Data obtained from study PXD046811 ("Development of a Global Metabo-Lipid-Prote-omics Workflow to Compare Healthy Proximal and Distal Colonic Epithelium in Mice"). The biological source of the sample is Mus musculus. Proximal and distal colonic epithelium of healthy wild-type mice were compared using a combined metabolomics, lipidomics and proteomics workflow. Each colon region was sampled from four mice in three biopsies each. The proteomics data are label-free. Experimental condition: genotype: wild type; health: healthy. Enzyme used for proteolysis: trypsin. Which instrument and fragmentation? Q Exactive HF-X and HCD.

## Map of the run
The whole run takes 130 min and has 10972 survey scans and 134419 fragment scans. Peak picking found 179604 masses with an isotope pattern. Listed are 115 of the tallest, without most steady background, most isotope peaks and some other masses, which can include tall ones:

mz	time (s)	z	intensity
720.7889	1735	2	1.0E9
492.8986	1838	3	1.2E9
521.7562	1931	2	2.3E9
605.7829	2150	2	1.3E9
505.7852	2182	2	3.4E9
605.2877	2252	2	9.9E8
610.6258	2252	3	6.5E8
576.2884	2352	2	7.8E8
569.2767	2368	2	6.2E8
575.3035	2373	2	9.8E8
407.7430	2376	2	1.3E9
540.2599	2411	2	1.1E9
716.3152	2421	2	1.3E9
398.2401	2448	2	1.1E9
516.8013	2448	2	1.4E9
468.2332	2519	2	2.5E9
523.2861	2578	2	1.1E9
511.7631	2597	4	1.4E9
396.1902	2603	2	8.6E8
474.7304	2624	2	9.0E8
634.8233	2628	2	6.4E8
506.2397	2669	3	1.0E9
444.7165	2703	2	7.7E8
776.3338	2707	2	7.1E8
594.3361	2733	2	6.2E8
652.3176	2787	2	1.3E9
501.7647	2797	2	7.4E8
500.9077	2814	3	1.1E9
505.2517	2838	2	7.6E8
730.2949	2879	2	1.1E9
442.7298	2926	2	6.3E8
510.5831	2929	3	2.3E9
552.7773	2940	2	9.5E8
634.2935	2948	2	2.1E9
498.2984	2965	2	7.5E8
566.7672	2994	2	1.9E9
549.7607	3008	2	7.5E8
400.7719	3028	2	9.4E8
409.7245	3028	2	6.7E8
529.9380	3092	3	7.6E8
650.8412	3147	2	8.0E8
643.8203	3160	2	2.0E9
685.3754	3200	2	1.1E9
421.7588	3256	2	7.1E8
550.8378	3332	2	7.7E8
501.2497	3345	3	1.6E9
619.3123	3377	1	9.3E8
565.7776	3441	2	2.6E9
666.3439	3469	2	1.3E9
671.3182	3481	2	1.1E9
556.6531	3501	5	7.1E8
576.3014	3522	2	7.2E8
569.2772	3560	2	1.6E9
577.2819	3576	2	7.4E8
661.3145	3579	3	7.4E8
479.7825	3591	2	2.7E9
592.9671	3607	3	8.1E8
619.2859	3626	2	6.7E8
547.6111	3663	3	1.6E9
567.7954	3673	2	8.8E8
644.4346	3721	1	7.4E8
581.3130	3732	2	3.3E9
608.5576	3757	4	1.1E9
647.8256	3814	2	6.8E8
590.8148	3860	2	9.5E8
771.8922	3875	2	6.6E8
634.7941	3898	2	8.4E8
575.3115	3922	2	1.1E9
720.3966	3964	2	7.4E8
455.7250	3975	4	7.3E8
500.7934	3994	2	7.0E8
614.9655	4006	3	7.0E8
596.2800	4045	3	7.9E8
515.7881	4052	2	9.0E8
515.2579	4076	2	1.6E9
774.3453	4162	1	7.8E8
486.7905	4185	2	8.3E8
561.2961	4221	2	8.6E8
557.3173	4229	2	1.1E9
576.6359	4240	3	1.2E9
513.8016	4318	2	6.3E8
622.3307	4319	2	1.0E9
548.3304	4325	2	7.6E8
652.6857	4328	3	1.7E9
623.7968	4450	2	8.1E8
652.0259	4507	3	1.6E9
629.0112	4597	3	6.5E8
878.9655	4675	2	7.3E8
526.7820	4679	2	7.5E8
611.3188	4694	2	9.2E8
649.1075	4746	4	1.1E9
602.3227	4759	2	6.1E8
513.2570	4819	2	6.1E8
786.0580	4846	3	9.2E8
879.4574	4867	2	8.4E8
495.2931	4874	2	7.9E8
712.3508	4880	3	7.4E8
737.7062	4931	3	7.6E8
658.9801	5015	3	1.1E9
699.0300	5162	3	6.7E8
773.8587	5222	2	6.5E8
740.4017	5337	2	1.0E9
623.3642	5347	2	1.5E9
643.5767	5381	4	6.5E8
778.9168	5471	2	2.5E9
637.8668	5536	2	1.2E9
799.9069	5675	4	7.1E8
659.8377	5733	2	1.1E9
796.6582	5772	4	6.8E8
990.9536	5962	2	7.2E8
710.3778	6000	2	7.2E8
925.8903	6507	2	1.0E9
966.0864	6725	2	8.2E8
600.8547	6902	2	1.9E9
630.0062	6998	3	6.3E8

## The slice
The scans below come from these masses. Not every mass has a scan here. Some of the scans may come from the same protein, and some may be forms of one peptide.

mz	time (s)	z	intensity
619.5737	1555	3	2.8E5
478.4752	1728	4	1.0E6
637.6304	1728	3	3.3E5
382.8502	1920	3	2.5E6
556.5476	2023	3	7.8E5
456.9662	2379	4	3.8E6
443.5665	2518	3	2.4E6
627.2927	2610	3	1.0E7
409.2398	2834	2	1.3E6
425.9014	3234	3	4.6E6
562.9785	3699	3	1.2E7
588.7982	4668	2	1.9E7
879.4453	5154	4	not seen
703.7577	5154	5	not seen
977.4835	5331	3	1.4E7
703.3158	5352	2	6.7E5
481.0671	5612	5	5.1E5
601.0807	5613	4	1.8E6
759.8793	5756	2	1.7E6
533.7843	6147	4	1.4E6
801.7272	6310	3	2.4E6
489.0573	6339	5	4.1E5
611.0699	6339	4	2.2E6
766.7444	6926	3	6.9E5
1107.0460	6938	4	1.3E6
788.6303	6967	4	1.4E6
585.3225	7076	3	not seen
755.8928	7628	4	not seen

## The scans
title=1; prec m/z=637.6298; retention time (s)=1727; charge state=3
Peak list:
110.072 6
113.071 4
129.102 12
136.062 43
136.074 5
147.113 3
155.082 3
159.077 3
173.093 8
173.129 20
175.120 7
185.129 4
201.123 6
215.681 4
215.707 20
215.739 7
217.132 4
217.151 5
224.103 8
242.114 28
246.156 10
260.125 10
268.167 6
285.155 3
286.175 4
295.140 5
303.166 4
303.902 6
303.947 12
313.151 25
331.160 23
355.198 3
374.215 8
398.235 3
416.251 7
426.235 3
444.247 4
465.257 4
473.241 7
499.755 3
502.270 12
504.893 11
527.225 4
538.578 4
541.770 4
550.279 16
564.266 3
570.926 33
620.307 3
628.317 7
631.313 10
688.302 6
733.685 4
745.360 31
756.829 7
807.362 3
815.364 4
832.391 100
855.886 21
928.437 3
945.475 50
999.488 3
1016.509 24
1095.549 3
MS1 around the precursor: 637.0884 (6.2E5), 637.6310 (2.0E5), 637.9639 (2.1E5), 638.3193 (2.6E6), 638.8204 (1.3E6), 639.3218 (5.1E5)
Proposed peptides:
1) TVPTHMNDQNREEPSR [90%]
Protein: Alpha-1,2-mannosyltransferase ALG9 (Alg9, Q8VDI9)
Peak annotations: [(110.072, "immonium H"), (173.129, "a2"), (175.120, "y1"), (201.123, "b2"), (538.578, "y13 3+"), (570.926, "y14 3+"), (688.302, "y11 2+"), (756.829, "y12 2+"), (807.362, "y13 2+"), (855.886, "y14 2+")]
Probable second peptide in the scan: ASTALSNEQQAR, charge 2, m/z 638.32; its peaks: b2 159.077, y2 246.156, b3 260.125, b4 331.160, y3 374.215, b5 444.247, y4 502.270, y5 631.313, y6 745.360, y7 832.391, y8 945.475, y9 1016.509

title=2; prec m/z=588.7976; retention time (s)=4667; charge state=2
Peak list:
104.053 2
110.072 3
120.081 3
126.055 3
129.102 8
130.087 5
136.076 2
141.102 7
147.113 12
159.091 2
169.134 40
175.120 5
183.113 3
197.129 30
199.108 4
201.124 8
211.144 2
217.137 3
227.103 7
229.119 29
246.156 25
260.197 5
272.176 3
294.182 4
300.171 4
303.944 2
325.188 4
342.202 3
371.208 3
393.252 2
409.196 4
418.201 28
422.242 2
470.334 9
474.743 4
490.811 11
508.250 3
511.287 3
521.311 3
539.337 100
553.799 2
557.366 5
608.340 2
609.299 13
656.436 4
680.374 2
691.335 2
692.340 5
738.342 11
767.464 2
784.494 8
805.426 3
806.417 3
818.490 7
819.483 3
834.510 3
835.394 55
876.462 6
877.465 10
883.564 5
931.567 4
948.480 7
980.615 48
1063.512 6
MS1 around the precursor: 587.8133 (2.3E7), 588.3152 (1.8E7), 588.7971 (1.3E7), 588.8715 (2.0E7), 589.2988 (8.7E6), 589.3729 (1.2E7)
Proposed peptides:
1) LDISGTKDGDR [65%]
Protein: Toll-like receptor 13 (Tlr13, Q6R5N8), if the peptide is right
Peak annotations: [(175.120, "y1"), (201.124, "a2"), (229.119, "b2"), (342.202, "b3"), (409.196, "y8-H2O 2+"), (418.201, "y8 2+"), (474.743, "y9 2+"), (691.335, "y6"), (835.394, "y8"), (948.480, "y9"), (1063.512, "y10")]
Probable second peptide in the scan: VPPVQVSPLIK, charge 2, m/z 588.87; its peaks: y1 147.113, b2 197.129, y2 260.197, b3 294.182, b4 393.252, y4 470.334, b5 521.311, y5 557.366, y6 656.436, y7 784.494, y8 883.564, y9 980.615

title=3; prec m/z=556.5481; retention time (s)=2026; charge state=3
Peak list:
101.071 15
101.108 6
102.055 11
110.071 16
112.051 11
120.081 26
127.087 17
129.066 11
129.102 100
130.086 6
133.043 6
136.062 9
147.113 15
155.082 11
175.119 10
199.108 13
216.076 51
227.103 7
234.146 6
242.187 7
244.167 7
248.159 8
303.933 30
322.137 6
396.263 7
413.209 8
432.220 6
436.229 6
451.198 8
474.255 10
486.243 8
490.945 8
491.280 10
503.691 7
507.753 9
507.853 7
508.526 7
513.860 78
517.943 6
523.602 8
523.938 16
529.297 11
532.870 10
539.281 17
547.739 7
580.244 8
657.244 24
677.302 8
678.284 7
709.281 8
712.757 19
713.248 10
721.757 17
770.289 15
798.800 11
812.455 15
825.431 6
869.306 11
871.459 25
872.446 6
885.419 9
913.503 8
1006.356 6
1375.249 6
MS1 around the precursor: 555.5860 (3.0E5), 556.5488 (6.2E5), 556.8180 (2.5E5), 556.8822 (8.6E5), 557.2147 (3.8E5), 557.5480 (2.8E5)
Proposed peptides:
1) AGPEC(cam)FHC(cam)EEGC(cam)SK [99%]
Protein: Nuclear transcription factor, X-box binding-like 1 (Nfxl1, E9Q8I7)
Peak annotations: [(101.071, "a2"), (101.108, "immonium K"), (102.055, "immonium E"), (110.071, "immonium H"), (120.081, "immonium F"), (129.066, "b2"), (129.102, "y1-H2O"), (130.086, "y1-NH3"), (133.043, "immonium C(cam)"), (147.113, "y1"), (234.146, "y2"), (451.198, "y4"), (503.691, "y8 2+"), (513.860, "y12 3+"), (532.870, "y13 3+"), (580.244, "y5"), (657.244, "y10 2+"), (709.281, "y6"), (712.757, "y11-H2O 2+"), (713.248, "y11-NH3 2+"), (721.757, "y11 2+"), (770.289, "y12 2+"), (798.800, "y13 2+")]

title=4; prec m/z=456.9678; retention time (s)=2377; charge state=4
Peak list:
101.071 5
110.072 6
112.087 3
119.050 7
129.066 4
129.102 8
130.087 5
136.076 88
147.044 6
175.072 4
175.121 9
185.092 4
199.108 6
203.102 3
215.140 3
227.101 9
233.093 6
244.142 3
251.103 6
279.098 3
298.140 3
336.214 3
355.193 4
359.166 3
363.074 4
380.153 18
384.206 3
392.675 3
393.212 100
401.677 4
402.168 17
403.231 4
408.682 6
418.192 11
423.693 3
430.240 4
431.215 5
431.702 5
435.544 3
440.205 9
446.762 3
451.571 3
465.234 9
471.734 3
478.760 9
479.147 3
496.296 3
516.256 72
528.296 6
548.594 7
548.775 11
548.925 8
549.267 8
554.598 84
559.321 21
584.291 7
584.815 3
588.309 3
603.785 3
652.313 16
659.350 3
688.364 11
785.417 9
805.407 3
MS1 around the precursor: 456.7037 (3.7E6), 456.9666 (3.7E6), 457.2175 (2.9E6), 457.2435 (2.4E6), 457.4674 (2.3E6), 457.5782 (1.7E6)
Proposed peptides:
1) YDSRPGGYGYGYGR(me)SR [35%]
Protein: RNA-binding protein 3 (Rbm3, O89086), if the peptide is right
Peak annotations: [(112.087, "immonium R-NH3"), (136.076, "immonium Y"), (175.121, "y1"), (244.142, "y2-H2O"), (251.103, "a2"), (279.098, "b2"), (355.193, "y6 2+"), (359.166, "int DSR"), (465.234, "y8 2+"), (516.256, "y14 3+"), (554.598, "y15 3+"), (603.785, "y11 2+"), (652.313, "y12 2+")]

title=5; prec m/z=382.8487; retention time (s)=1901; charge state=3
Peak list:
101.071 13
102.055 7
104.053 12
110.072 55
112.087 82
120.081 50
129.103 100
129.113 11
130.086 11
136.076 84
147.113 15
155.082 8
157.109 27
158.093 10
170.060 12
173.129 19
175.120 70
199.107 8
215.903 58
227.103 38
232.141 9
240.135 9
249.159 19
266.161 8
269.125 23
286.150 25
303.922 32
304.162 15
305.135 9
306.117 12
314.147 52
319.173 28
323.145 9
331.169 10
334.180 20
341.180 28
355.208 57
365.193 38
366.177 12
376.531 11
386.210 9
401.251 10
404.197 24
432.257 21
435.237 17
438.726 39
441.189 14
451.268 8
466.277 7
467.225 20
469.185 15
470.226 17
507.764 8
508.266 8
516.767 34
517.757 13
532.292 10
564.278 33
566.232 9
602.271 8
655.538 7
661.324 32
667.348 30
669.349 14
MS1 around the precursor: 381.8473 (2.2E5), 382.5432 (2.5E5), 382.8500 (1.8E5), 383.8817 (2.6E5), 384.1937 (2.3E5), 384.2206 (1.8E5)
Proposed peptides:
1) QGHYPPYER [99%]
Protein: Tight junction protein ZO-3 (Tjp3, Q9QXY1)
Peak annotations: [(101.071, "a1"), (102.055, "immonium E"), (110.072, "immonium H"), (112.087, "immonium R-NH3"), (129.113, "immonium R"), (136.076, "immonium Y"), (157.109, "y1-H2O"), (158.093, "a2"), (175.120, "y1"), (286.150, "y2-H2O"), (304.162, "y2"), (305.135, "b3-H2O"), (306.117, "b3-NH3"), (323.145, "b3"), (331.169, "y5 2+"), (467.225, "y3"), (469.185, "b4-NH3"), (564.278, "y4"), (566.232, "b5-NH3"), (661.324, "y5")]

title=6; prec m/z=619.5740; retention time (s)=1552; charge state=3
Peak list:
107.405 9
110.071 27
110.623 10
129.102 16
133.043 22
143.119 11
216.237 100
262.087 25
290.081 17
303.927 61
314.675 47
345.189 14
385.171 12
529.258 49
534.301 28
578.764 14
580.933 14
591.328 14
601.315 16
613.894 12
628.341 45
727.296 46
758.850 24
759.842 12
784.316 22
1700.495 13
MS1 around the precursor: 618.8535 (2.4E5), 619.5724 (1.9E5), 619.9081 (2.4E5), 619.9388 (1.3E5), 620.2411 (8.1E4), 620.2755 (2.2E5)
Proposed peptides:
1) C(cam)ENPC(cam)HAGNC(cam)QPC(cam)PR [60%]
Protein: Nuclear transcription factor, X-box binding-like 1 (Nfxl1, E9Q8I7), if the peptide is right
Peak annotations: [(110.071, "immonium H"), (133.043, "a1"), (262.087, "a2"), (290.081, "b2"), (529.258, "y4"), (613.894, "p-NH3 3+"), (727.296, "y12 2+"), (784.316, "y13 2+")]

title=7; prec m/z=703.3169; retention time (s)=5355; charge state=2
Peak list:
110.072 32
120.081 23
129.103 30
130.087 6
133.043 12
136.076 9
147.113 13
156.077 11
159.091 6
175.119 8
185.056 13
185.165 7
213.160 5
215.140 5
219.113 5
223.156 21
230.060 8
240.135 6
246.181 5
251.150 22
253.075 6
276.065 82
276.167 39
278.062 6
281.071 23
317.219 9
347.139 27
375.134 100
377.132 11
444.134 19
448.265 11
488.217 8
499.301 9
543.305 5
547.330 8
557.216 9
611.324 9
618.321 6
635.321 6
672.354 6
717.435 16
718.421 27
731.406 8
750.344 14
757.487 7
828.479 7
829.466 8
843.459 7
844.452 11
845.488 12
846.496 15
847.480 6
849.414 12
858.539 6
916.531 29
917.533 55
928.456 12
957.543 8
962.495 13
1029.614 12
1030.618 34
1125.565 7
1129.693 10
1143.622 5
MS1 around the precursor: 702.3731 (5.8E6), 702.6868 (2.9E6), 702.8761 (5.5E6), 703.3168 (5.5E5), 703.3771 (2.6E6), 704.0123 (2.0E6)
Proposed peptides:
1) C(pyrocam)HYLVDLDTMR [75%]
Protein: Alpha-1,2-mannosyltransferase ALG9 (Alg9, Q8VDI9), if the peptide is right
Peak annotations: [(110.072, "immonium H"), (136.076, "immonium Y"), (175.119, "y1"), (253.075, "a2"), (281.071, "b2"), (444.134, "b3"), (557.216, "b4"), (635.321, "y5"), (750.344, "y6"), (849.414, "y7"), (962.495, "y8"), (1125.565, "y9")]

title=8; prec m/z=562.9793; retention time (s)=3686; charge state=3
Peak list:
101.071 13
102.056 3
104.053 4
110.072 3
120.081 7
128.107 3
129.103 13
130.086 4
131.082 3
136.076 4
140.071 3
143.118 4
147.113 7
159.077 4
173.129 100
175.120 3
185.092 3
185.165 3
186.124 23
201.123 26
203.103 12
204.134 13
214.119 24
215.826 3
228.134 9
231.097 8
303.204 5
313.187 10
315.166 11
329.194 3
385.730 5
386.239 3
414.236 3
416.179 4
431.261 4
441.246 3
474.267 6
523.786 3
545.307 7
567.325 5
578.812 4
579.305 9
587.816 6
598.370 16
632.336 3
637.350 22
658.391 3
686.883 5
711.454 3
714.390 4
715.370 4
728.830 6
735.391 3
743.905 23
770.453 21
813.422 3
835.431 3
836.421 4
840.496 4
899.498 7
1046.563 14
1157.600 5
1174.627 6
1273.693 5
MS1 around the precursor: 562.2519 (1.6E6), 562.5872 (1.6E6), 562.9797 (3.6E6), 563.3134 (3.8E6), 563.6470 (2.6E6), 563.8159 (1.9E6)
Proposed peptides:
1) TVNVVQFEPNKGAVGK [99%]
Protein: Glycine--tRNA ligase (Gars1, Q9CZD3)
Peak annotations: [(101.071, "immonium Q"), (102.056, "immonium E"), (120.081, "immonium F"), (129.103, "y1-H2O"), (130.086, "y1-NH3"), (147.113, "y1"), (173.129, "a2"), (186.124, "y2-H2O"), (201.123, "b2"), (204.134, "y2"), (214.119, "int VN"), (228.134, "int VQ"), (303.204, "y3"), (313.187, "int VNV"), (315.166, "b3"), (385.730, "y8 2+"), (386.239, "a4"), (414.236, "b4"), (431.261, "y5"), (441.246, "y9-H2O 2+"), (523.786, "y10 2+"), (567.325, "int PNKGAV"), (578.812, "y11-H2O 2+"), (579.305, "y11-NH3 2+"), (587.816, "y11 2+"), (637.350, "y12 2+"), (686.883, "y13 2+"), (735.391, "y14-NH3 2+"), (743.905, "y14 2+"), (770.453, "y8"), (899.498, "y9"), (1046.563, "y10"), (1157.600, "y11-NH3"), (1174.627, "y11"), (1273.693, "y12")]
Probable second peptide in the scan: TGQEIPVNLR, charge 2, m/z 563.82; its peaks: b2 159.077, y1 175.120, b4 416.179, y5 598.370, y6 711.454, y7 840.496

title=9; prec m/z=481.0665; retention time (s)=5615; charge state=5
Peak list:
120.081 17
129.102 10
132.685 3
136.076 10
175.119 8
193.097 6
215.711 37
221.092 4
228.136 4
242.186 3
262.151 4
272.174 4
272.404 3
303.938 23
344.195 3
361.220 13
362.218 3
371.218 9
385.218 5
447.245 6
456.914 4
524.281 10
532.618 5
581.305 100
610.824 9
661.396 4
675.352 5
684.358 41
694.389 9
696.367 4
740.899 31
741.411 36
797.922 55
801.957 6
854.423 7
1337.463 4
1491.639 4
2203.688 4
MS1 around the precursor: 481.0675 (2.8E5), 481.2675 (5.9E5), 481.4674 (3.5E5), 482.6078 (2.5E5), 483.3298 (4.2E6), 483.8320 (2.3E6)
Proposed peptides:
1) IRDLKDPHSSAFLNLIGYVSR [99%]
Protein: Biliverdin reductase A (Blvra, Q9CY64)
Peak annotations: [(120.081, "immonium F"), (136.076, "immonium Y"), (175.119, "y1"), (193.097, "int GY-CO"), (221.092, "int GY"), (228.136, "int LN"), (242.186, "int LK"), (262.151, "y2"), (344.195, "y3-NH3"), (361.220, "y3"), (371.218, "b6 2+"), (385.218, "b3"), (524.281, "y4"), (581.305, "y5"), (610.824, "b11 2+"), (675.352, "b12-H2O 2+"), (684.358, "b12 2+"), (694.389, "y6"), (740.899, "b13 2+"), (797.922, "b14 2+")]

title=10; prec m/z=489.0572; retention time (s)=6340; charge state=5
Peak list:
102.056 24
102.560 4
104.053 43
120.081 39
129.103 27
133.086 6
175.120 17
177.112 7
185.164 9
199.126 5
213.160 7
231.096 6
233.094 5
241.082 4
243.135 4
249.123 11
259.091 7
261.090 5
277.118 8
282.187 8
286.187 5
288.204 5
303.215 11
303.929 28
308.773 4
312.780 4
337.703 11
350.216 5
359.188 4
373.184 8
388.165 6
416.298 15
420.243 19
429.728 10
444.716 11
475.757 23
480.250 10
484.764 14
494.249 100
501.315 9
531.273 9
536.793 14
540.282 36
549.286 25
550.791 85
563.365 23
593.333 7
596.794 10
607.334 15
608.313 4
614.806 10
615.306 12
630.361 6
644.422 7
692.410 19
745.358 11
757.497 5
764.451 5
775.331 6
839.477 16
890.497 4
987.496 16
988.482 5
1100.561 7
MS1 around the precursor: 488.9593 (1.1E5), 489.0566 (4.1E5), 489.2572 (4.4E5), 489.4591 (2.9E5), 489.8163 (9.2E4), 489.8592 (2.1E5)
Proposed peptides:
1) VLHEEHIELLMEEFEFLKR [99%]
Protein: Biliverdin reductase A (Blvra, Q9CY64)
Peak annotations: [(102.056, "immonium E"), (104.053, "immonium M"), (120.081, "immonium F"), (175.120, "y1"), (185.164, "a2"), (213.160, "b2"), (231.096, "int EE-CO"), (233.094, "int ME-CO"), (241.082, "int EE-H2O"), (243.135, "int IE"), (249.123, "b6 3+"), (259.091, "int EE"), (261.090, "int ME"), (277.118, "int EF"), (282.187, "y4 2+"), (286.187, "y2-NH3"), (303.215, "y2"), (337.703, "y5-H2O 2+"), (350.216, "b3"), (373.184, "b6 2+"), (416.298, "y3"), (420.243, "y6 2+"), (429.728, "b7 2+"), (475.757, "y7-H2O 2+"), (484.764, "y7 2+"), (494.249, "b8 2+"), (540.282, "y8-H2O 2+"), (549.286, "y8 2+"), (550.791, "b9 2+"), (563.365, "y4"), (607.334, "b10 2+"), (614.806, "y9 2+"), (615.306, "y9 2+ 13C"), (692.410, "y5"), (745.358, "b6"), (839.477, "y6"), (987.496, "b8"), (1100.561, "b9")]

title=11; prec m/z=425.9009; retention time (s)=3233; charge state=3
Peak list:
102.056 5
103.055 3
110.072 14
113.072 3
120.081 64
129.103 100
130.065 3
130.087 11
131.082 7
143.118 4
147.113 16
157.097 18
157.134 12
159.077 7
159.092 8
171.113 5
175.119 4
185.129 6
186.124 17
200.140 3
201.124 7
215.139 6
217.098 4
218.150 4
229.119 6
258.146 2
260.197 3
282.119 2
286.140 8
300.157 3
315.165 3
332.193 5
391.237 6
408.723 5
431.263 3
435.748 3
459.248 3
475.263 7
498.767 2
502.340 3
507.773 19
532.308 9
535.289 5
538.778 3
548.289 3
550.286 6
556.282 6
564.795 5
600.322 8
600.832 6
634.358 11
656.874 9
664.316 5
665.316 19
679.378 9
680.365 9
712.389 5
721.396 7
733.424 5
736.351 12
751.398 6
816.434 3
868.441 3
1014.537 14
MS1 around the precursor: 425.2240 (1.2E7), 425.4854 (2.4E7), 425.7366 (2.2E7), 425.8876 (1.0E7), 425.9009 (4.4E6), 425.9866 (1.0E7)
Proposed peptides:
1) AKWDSWNKLK [30%]
2) TVNVVQFEPNK selected as M+1 [5%]
Peak annotations for the leading candidate: [(129.103, "y1-H2O"), (130.087, "y1-NH3"), (147.113, "y1"), (159.092, "immonium W"), (200.140, "b2"), (260.197, "y2"), (502.340, "y4"), (538.778, "y8 2+"), (556.282, "b9-H2O 2+")]

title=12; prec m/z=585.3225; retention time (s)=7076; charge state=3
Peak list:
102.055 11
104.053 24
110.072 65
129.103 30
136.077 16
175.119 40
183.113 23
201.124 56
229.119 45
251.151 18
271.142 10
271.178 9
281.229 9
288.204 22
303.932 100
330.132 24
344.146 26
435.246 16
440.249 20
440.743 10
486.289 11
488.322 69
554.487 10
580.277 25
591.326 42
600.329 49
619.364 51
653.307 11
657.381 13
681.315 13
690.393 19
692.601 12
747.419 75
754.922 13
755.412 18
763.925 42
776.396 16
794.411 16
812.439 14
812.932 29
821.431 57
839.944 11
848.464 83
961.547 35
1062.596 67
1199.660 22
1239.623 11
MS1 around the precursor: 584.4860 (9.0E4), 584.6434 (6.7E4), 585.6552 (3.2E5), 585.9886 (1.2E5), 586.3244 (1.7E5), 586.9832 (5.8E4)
Proposed peptides: unknown

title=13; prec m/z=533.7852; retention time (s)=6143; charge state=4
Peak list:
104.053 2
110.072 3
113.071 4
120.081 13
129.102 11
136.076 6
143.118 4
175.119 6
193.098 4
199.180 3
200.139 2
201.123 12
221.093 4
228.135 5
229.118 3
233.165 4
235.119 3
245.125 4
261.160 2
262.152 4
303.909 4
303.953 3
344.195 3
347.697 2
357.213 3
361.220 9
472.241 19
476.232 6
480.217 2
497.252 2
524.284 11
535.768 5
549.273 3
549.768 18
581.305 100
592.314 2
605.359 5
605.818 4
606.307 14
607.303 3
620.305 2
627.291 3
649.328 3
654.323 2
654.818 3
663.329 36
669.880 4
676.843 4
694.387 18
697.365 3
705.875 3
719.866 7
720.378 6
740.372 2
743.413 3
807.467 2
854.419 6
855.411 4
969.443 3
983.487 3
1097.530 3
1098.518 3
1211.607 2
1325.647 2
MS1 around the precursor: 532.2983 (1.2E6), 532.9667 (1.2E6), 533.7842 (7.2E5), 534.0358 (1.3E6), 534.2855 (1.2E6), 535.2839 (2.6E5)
Against scan 9, this peptide measures about 269.18 Da lighter. Recurring here: that scan's y1, y2, y3, y4, y5 and y6. Shifted by that mass, divided by the ion's charge: scan 9's b11 2+ to 476.232 (b9 2+ here), b12 2+ to 549.768 (b10 2+ here), b13 2+ to 606.307 (b11 2+ here), b14 2+ to 663.329 (b12 2+ here).
Proposed peptides:
1) DLKDPHSSAFLNLIGYVSR [99%]
Protein: Biliverdin reductase A (Blvra, Q9CY64)
Peak annotations: [(110.072, "immonium H"), (120.081, "immonium F"), (136.076, "immonium Y"), (175.119, "y1"), (193.098, "int GY-CO"), (200.139, "int LN-CO"), (201.123, "a2"), (221.093, "int GY"), (228.135, "int LN"), (229.118, "b2"), (233.165, "int FL-CO"), (235.119, "int PH"), (245.125, "y2-NH3"), (261.160, "int FL"), (262.152, "y2"), (344.195, "y3-NH3"), (347.697, "y6 2+"), (357.213, "b3"), (361.220, "y3"), (472.241, "b4"), (476.232, "b9 2+"), (480.217, "int PHSSA"), (524.284, "y4"), (549.768, "b10 2+"), (581.305, "y5"), (606.307, "b11 2+"), (627.291, "int PHSSAF"), (654.323, "b12-H2O 2+"), (654.818, "b12-NH3 2+"), (663.329, "b12 2+"), (694.387, "y6"), (719.866, "b13 2+"), (807.467, "y7"), (1098.518, "b10"), (1211.607, "b11"), (1325.647, "b12")]

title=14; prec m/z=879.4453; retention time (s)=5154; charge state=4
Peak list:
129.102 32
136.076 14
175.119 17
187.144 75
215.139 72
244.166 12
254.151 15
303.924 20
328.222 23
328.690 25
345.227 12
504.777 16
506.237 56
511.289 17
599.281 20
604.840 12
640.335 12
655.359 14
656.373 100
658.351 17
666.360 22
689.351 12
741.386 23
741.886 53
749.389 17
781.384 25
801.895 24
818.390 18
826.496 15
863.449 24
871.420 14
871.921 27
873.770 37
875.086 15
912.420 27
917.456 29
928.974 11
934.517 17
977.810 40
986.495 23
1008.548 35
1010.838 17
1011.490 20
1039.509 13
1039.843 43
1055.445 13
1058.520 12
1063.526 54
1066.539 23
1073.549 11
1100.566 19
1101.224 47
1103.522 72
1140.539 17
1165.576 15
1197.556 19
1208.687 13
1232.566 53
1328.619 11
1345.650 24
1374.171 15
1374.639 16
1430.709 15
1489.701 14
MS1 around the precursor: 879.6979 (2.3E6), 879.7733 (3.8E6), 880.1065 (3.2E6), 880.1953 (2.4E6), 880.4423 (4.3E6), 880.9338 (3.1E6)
Proposed peptides:
1) TLLASVGASC(cam)HSNHEDRPSPVLLSC(cam)GIPVDVAR [90%]
Protein: Selenocysteine lyase (Scly, Q9JLI6)
Peak annotations: [(175.119, "y1"), (187.144, "a2"), (215.139, "b2"), (328.222, "b3"), (328.690, "y6 2+"), (345.227, "y3"), (656.373, "y6"), (986.495, "y9"), (1039.509, "y29 3+"), (1039.843, "y29 3+ 13C"), (1073.549, "y10"), (1100.566, "y20-NH3 2+")]

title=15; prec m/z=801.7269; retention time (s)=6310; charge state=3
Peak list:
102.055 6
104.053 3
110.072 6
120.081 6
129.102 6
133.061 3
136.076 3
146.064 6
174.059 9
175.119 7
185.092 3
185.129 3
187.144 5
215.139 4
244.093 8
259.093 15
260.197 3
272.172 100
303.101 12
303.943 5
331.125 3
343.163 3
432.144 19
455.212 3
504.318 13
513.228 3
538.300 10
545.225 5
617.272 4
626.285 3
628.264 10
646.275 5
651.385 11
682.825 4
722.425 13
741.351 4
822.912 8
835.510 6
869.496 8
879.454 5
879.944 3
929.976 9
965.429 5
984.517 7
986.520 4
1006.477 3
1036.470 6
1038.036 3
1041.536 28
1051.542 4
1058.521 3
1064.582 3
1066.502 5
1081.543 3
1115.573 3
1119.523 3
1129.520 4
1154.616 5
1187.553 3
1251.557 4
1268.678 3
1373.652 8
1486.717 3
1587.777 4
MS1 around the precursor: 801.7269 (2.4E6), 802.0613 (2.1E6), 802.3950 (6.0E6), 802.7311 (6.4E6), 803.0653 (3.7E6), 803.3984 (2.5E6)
Proposed peptides:
1) (ac)-MEELTIWEQHTATLYKDPR [99%]
Protein: Tight junction protein ZO-3 (Tjp3, Q9QXY1)
Peak annotations: [(102.055, "immonium E"), (104.053, "immonium M"), (110.072, "immonium H"), (136.076, "immonium Y"), (146.064, "a1"), (174.059, "b1"), (175.119, "y1"), (187.144, "int LT-CO"), (215.139, "int LT"), (259.093, "int EE"), (272.172, "y2"), (303.101, "b2"), (432.144, "b3"), (545.225, "b4"), (628.264, "b5-H2O"), (646.275, "b5"), (741.351, "b6-H2O"), (822.912, "y13 2+"), (879.454, "y14 2+"), (929.976, "y15 2+"), (986.520, "y16 2+"), (1064.582, "y9"), (1066.502, "b17 2+")]
Probable second peptide in the scan: DQSPASHEIATNLGDFAISLYR, charge 3, m/z 802.40; its peaks: b2 244.093, b3 331.125, y4 538.300, y5 651.385, y6 722.425, b9 965.429, y8 984.517, b10 1036.470, y9 1041.536, y10 1154.616, b12 1251.557

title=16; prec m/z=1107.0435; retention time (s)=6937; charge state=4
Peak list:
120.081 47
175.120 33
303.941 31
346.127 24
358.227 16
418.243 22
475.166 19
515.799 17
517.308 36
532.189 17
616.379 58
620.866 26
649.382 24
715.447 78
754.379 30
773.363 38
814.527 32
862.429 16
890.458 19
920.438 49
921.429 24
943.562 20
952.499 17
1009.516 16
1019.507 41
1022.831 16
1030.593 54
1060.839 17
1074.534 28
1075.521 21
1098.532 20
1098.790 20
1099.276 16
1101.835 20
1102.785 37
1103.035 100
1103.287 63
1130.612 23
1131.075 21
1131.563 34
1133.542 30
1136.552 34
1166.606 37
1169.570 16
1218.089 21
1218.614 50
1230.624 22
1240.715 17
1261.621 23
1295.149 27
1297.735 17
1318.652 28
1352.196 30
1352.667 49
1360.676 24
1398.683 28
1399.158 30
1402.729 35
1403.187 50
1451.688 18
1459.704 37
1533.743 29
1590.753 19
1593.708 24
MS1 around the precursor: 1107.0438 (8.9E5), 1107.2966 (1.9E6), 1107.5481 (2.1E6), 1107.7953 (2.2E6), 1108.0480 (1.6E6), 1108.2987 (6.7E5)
Proposed peptides:
1) (ac)-SSEEGKLFVGGLNFNTDEQALEDHFSSFGPISEVVVVKDR [99%]
Protein: RNA-binding protein 3 (Rbm3, O89086)
Peak annotations: [(120.081, "immonium F"), (175.120, "y1"), (346.127, "b3"), (358.227, "y6 2+"), (418.243, "y3"), (475.166, "b4"), (515.799, "y9 2+"), (517.308, "y4"), (532.189, "b5"), (616.379, "y5"), (620.866, "y11 2+"), (649.382, "y12 2+"), (715.447, "y6"), (754.379, "b14 2+"), (773.363, "b7"), (814.527, "y7"), (920.438, "b8"), (943.562, "y8"), (1009.516, "y18 2+"), (1019.507, "b9"), (1030.593, "y9"), (1102.785, "p-NH3 4+"), (1103.035, "p-NH3 4+ 13C"), (1103.287, "p-NH3 4+ 13C2"), (1133.542, "b11"), (1240.715, "y11"), (1297.735, "y12"), (1360.676, "b13"), (1459.704, "y26 2+")]

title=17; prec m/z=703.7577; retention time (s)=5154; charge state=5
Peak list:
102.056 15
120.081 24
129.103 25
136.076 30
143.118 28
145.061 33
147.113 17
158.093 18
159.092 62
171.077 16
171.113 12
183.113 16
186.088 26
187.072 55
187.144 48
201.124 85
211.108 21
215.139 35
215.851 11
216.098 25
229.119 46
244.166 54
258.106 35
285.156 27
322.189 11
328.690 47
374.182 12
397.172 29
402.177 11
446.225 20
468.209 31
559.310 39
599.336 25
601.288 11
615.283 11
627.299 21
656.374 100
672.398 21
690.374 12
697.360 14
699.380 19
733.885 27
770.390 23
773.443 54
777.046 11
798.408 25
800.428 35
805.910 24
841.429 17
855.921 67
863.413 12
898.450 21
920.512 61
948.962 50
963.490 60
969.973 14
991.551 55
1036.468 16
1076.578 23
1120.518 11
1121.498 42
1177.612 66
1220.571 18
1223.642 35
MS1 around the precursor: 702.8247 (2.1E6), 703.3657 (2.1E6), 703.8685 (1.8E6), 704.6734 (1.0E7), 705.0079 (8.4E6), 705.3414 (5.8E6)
The same neutral mass as scan 14, at another charge and at about the same time. Shared peaks include that scan's b2, y6 and y6 2+.
Proposed peptides:
1) TLLASVGASC(cam)HSNHEDRPSPVLLSC(cam)GIPVDVAR [60%]
Protein: Selenocysteine lyase (Scly, Q9JLI6), if the peptide is right
Peak annotations: [(102.056, "immonium E"), (158.093, "y1-NH3"), (187.144, "a2"), (215.139, "b2"), (328.690, "y6 2+"), (656.374, "y6"), (777.046, "b22 3+")]
Probable second peptide in the scan: EVGEAFTILSDPK, charge 2, m/z 703.37; its peaks: y1 147.113, b2 229.119, y2 244.166, y4 446.225, y5 559.310, y6 672.398, y7 773.443, y8 920.512, y9 991.551, y11 1177.612

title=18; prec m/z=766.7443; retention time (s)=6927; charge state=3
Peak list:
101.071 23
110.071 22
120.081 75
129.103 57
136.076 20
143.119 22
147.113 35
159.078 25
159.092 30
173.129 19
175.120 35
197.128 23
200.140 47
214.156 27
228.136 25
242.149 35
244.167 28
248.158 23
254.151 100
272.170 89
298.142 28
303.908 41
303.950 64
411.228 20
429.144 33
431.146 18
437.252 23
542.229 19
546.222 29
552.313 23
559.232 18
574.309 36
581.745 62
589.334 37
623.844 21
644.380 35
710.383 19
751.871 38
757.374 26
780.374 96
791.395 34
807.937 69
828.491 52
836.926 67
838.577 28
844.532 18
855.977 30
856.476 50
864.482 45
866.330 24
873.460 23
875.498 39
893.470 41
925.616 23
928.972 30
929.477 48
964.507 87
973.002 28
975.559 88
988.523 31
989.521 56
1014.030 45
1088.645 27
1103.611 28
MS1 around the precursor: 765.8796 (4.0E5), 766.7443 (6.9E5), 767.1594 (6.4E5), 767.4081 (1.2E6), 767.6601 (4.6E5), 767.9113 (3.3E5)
Proposed peptides:
1) GTIVAALLGWTSHSISDGNGLTK [99%]
Protein: Prostaglandin reductase 1 (Ptgr1, Q91YR9)
Peak annotations: [(110.071, "immonium H"), (129.103, "y1-H2O"), (147.113, "y1"), (159.078, "b2"), (159.092, "immonium W"), (242.149, "int VAA"), (244.167, "a3"), (248.158, "y2"), (254.151, "b3-H2O"), (589.334, "y6"), (751.871, "y14 2+"), (780.374, "y15 2+"), (791.395, "y8"), (836.926, "y16 2+"), (893.470, "y17 2+"), (928.972, "y18 2+"), (929.477, "y18 2+ 13C"), (964.507, "y19 2+"), (1014.030, "y20 2+")]

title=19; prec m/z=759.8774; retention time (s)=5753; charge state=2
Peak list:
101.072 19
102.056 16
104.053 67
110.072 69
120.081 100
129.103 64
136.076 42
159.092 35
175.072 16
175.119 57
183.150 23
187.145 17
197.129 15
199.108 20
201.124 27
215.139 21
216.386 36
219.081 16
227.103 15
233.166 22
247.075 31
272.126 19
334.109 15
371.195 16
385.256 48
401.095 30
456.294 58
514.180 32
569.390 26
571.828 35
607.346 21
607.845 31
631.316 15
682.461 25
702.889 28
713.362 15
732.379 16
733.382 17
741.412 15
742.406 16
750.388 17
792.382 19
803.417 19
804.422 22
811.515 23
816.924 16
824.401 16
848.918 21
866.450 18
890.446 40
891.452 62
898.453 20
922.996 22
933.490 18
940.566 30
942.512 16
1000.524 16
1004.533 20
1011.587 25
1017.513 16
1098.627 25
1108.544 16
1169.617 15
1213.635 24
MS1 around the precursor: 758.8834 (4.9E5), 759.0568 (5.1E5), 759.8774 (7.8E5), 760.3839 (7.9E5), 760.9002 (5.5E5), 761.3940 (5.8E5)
Proposed peptides:
1) SSMDSAEELLAPLR [99%]
Protein: Glycine--tRNA ligase (Gars1, Q9CZD3)
Peak annotations: [(102.056, "immonium E"), (104.053, "immonium M"), (175.072, "b2"), (175.119, "y1"), (334.109, "int SMD"), (385.256, "y3"), (456.294, "y4"), (682.461, "y6"), (811.515, "y7"), (1011.587, "y9"), (1098.627, "y10"), (1213.635, "y11")]

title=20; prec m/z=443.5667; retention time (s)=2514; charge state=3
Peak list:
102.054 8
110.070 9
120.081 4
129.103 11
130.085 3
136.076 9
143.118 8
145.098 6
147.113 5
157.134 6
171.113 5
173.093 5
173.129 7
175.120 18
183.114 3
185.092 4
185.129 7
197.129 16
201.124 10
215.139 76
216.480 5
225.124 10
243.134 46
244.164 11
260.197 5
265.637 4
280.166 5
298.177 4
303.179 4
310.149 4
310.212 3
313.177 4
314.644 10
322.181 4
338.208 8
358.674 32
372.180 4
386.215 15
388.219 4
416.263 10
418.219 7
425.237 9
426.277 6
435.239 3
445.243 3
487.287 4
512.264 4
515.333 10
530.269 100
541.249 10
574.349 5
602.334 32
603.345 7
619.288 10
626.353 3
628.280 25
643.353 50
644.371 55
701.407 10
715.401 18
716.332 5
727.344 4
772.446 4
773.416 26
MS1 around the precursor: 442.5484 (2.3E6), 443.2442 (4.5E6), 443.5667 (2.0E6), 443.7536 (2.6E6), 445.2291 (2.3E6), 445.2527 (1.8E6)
Proposed peptides:
1) RGFGIAVSGGHDR [90%]
Protein: Tight junction protein ZO-3 (Tjp3, Q9QXY1)
Peak annotations: [(110.070, "immonium H"), (120.081, "immonium F"), (175.120, "y1"), (314.644, "y6 2+"), (386.215, "b8-NH3 2+"), (418.219, "b4"), (541.249, "y5"), (574.349, "a6"), (602.334, "b6"), (628.280, "y6"), (701.407, "b7"), (727.344, "y7")]

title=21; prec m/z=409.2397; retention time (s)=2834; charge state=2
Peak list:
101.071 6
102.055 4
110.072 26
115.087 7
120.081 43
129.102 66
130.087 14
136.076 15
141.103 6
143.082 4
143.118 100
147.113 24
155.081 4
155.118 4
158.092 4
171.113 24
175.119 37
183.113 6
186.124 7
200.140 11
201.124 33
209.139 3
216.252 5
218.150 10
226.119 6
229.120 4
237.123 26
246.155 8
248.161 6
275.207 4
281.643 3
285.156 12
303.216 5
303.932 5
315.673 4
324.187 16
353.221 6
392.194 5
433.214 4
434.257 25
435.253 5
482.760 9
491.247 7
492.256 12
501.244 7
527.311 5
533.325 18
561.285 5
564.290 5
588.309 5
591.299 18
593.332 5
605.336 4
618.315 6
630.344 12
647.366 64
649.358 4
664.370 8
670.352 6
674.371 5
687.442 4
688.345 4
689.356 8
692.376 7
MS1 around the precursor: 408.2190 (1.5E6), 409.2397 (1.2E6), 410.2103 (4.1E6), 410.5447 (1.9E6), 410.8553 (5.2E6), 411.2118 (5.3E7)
Proposed peptides:
1) IGNVMRK [90%]
Protein: Sperm motility kinase 2B (Smok2b, Q9QYZ3)
Peak annotations: [(129.102, "y1-H2O"), (130.087, "y1-NH3"), (143.118, "a2"), (147.113, "y1"), (171.113, "b2"), (285.156, "b3"), (303.216, "y2"), (315.673, "y5-NH3 2+"), (324.187, "y5 2+"), (434.257, "y3"), (533.325, "y4"), (630.344, "y5-NH3"), (647.366, "y5")]

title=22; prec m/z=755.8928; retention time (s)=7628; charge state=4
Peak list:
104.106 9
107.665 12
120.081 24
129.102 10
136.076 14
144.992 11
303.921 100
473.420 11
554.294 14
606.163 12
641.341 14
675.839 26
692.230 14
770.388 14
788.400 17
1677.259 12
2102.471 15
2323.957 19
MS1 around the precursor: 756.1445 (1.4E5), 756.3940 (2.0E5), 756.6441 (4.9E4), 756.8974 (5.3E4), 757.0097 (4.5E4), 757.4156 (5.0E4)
Proposed peptides:
1) ADKQSVHLVENEIQASIEQIFSHLER [60%]
Protein: Golgi SNAP receptor complex member 2 (Gosr2, O35166), if the peptide is right
Peak annotations: [(120.081, "immonium F"), (554.294, "y4"), (641.341, "y5"), (675.839, "b12 2+"), (770.388, "y6-H2O"), (788.400, "y6")]

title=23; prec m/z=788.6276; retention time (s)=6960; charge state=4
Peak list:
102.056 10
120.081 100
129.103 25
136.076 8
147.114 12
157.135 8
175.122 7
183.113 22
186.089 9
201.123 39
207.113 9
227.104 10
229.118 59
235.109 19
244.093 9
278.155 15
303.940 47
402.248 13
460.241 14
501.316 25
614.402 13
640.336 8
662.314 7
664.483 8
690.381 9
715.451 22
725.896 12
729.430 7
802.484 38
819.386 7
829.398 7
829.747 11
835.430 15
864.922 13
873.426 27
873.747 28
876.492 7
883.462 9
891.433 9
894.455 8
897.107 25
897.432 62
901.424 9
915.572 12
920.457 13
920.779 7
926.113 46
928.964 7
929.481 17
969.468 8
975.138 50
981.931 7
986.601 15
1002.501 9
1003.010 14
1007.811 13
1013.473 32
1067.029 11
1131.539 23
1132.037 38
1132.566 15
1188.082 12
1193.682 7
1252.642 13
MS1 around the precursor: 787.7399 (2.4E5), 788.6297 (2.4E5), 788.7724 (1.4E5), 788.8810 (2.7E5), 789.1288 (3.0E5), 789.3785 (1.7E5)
Proposed peptides:
1) IDFSADQIEEFKEAFSLFDRTPTGEMK [99%]
Protein: Myosin light chain 4 (Myl4, P09541)
Peak annotations: [(102.056, "immonium E"), (120.081, "immonium F"), (129.103, "y1-H2O"), (147.114, "y1"), (201.123, "a2"), (207.113, "int FS-CO"), (229.118, "b2"), (235.109, "int FS"), (244.093, "int DQ"), (278.155, "y2"), (460.241, "y8 2+"), (662.314, "y6"), (864.922, "y15 2+"), (873.426, "y22 3+"), (897.107, "y23 3+"), (920.457, "y16-NH3 2+"), (926.113, "y24 3+"), (928.964, "y16 2+"), (975.138, "y25 3+"), (1002.501, "y17 2+"), (1003.010, "y17 2+ 13C"), (1013.473, "y26 3+"), (1067.029, "y18 2+"), (1131.539, "y19 2+"), (1132.037, "y19 2+ 13C"), (1188.082, "y20 2+")]

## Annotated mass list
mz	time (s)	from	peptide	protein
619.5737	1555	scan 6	C(cam)ENPC(cam)HAGNC(cam)QPC(cam)PR (uncertain)	Nfxl1, if the peptide is right
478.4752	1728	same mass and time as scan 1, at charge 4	TVPTHMNDQNREEPSR	Alg9
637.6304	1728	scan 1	TVPTHMNDQNREEPSR	Alg9
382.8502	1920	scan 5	QGHYPPYER	Tjp3
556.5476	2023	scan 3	AGPEC(cam)FHC(cam)EEGC(cam)SK	Nfxl1
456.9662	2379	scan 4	YDSRPGGYGYGYGR(me)SR (only a guess)	Rbm3, if the peptide is right
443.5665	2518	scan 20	RGFGIAVSGGHDR	Tjp3
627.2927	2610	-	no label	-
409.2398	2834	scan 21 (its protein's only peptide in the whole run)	IGNVMRK	Smok2b (rests on one peptide)
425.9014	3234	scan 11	AKWDSWNKLK (only a guess)	-
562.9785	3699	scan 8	TVNVVQFEPNKGAVGK	Gars1
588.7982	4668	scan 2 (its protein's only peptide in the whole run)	LDISGTKDGDR (uncertain)	Tlr13, if the peptide is right (rests on one peptide)
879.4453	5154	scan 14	TLLASVGASC(cam)HSNHEDRPSPVLLSC(cam)GIPVDVAR	Scly
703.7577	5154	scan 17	TLLASVGASC(cam)HSNHEDRPSPVLLSC(cam)GIPVDVAR (uncertain)	Scly, if the peptide is right
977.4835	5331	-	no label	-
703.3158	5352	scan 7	C(pyrocam)HYLVDLDTMR (uncertain)	Alg9, if the peptide is right
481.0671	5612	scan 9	IRDLKDPHSSAFLNLIGYVSR	Blvra
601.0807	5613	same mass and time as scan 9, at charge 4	IRDLKDPHSSAFLNLIGYVSR	Blvra
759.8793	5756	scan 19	SSMDSAEELLAPLR	Gars1
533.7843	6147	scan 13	DLKDPHSSAFLNLIGYVSR	Blvra
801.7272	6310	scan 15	(ac)-MEELTIWEQHTATLYKDPR	Tjp3
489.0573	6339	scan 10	VLHEEHIELLMEEFEFLKR	Blvra
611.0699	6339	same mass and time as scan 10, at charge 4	VLHEEHIELLMEEFEFLKR	Blvra
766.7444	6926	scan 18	GTIVAALLGWTSHSISDGNGLTK	Ptgr1
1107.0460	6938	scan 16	(ac)-SSEEGKLFVGGLNFNTDEQALEDHFSSFGPISEVVVVKDR	Rbm3
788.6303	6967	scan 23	IDFSADQIEEFKEAFSLFDRTPTGEMK	Myl4
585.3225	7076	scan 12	no label	-
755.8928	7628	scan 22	ADKQSVHLVENEIQASIEQIFSHLER (uncertain)	Gosr2, if the peptide is right

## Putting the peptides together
- Scans 5, 15 and 20: 3 peptides of Tight junction protein ZO-3 (Tjp3, Q9QXY1). These scans cover residues 1-32 and 594-602 of its 905 residues.
- Scans 8 and 19: 2 peptides of Glycine--tRNA ligase (Gars1, Q9CZD3). These scans cover residues 45-58 and 481-496 of its 729 residues.
- Scans 9, 10 and 13: 3 peptides of Biliverdin reductase A (Blvra, Q9CY64). These scans cover residues 24-44 and 119-137 of its 295 residues.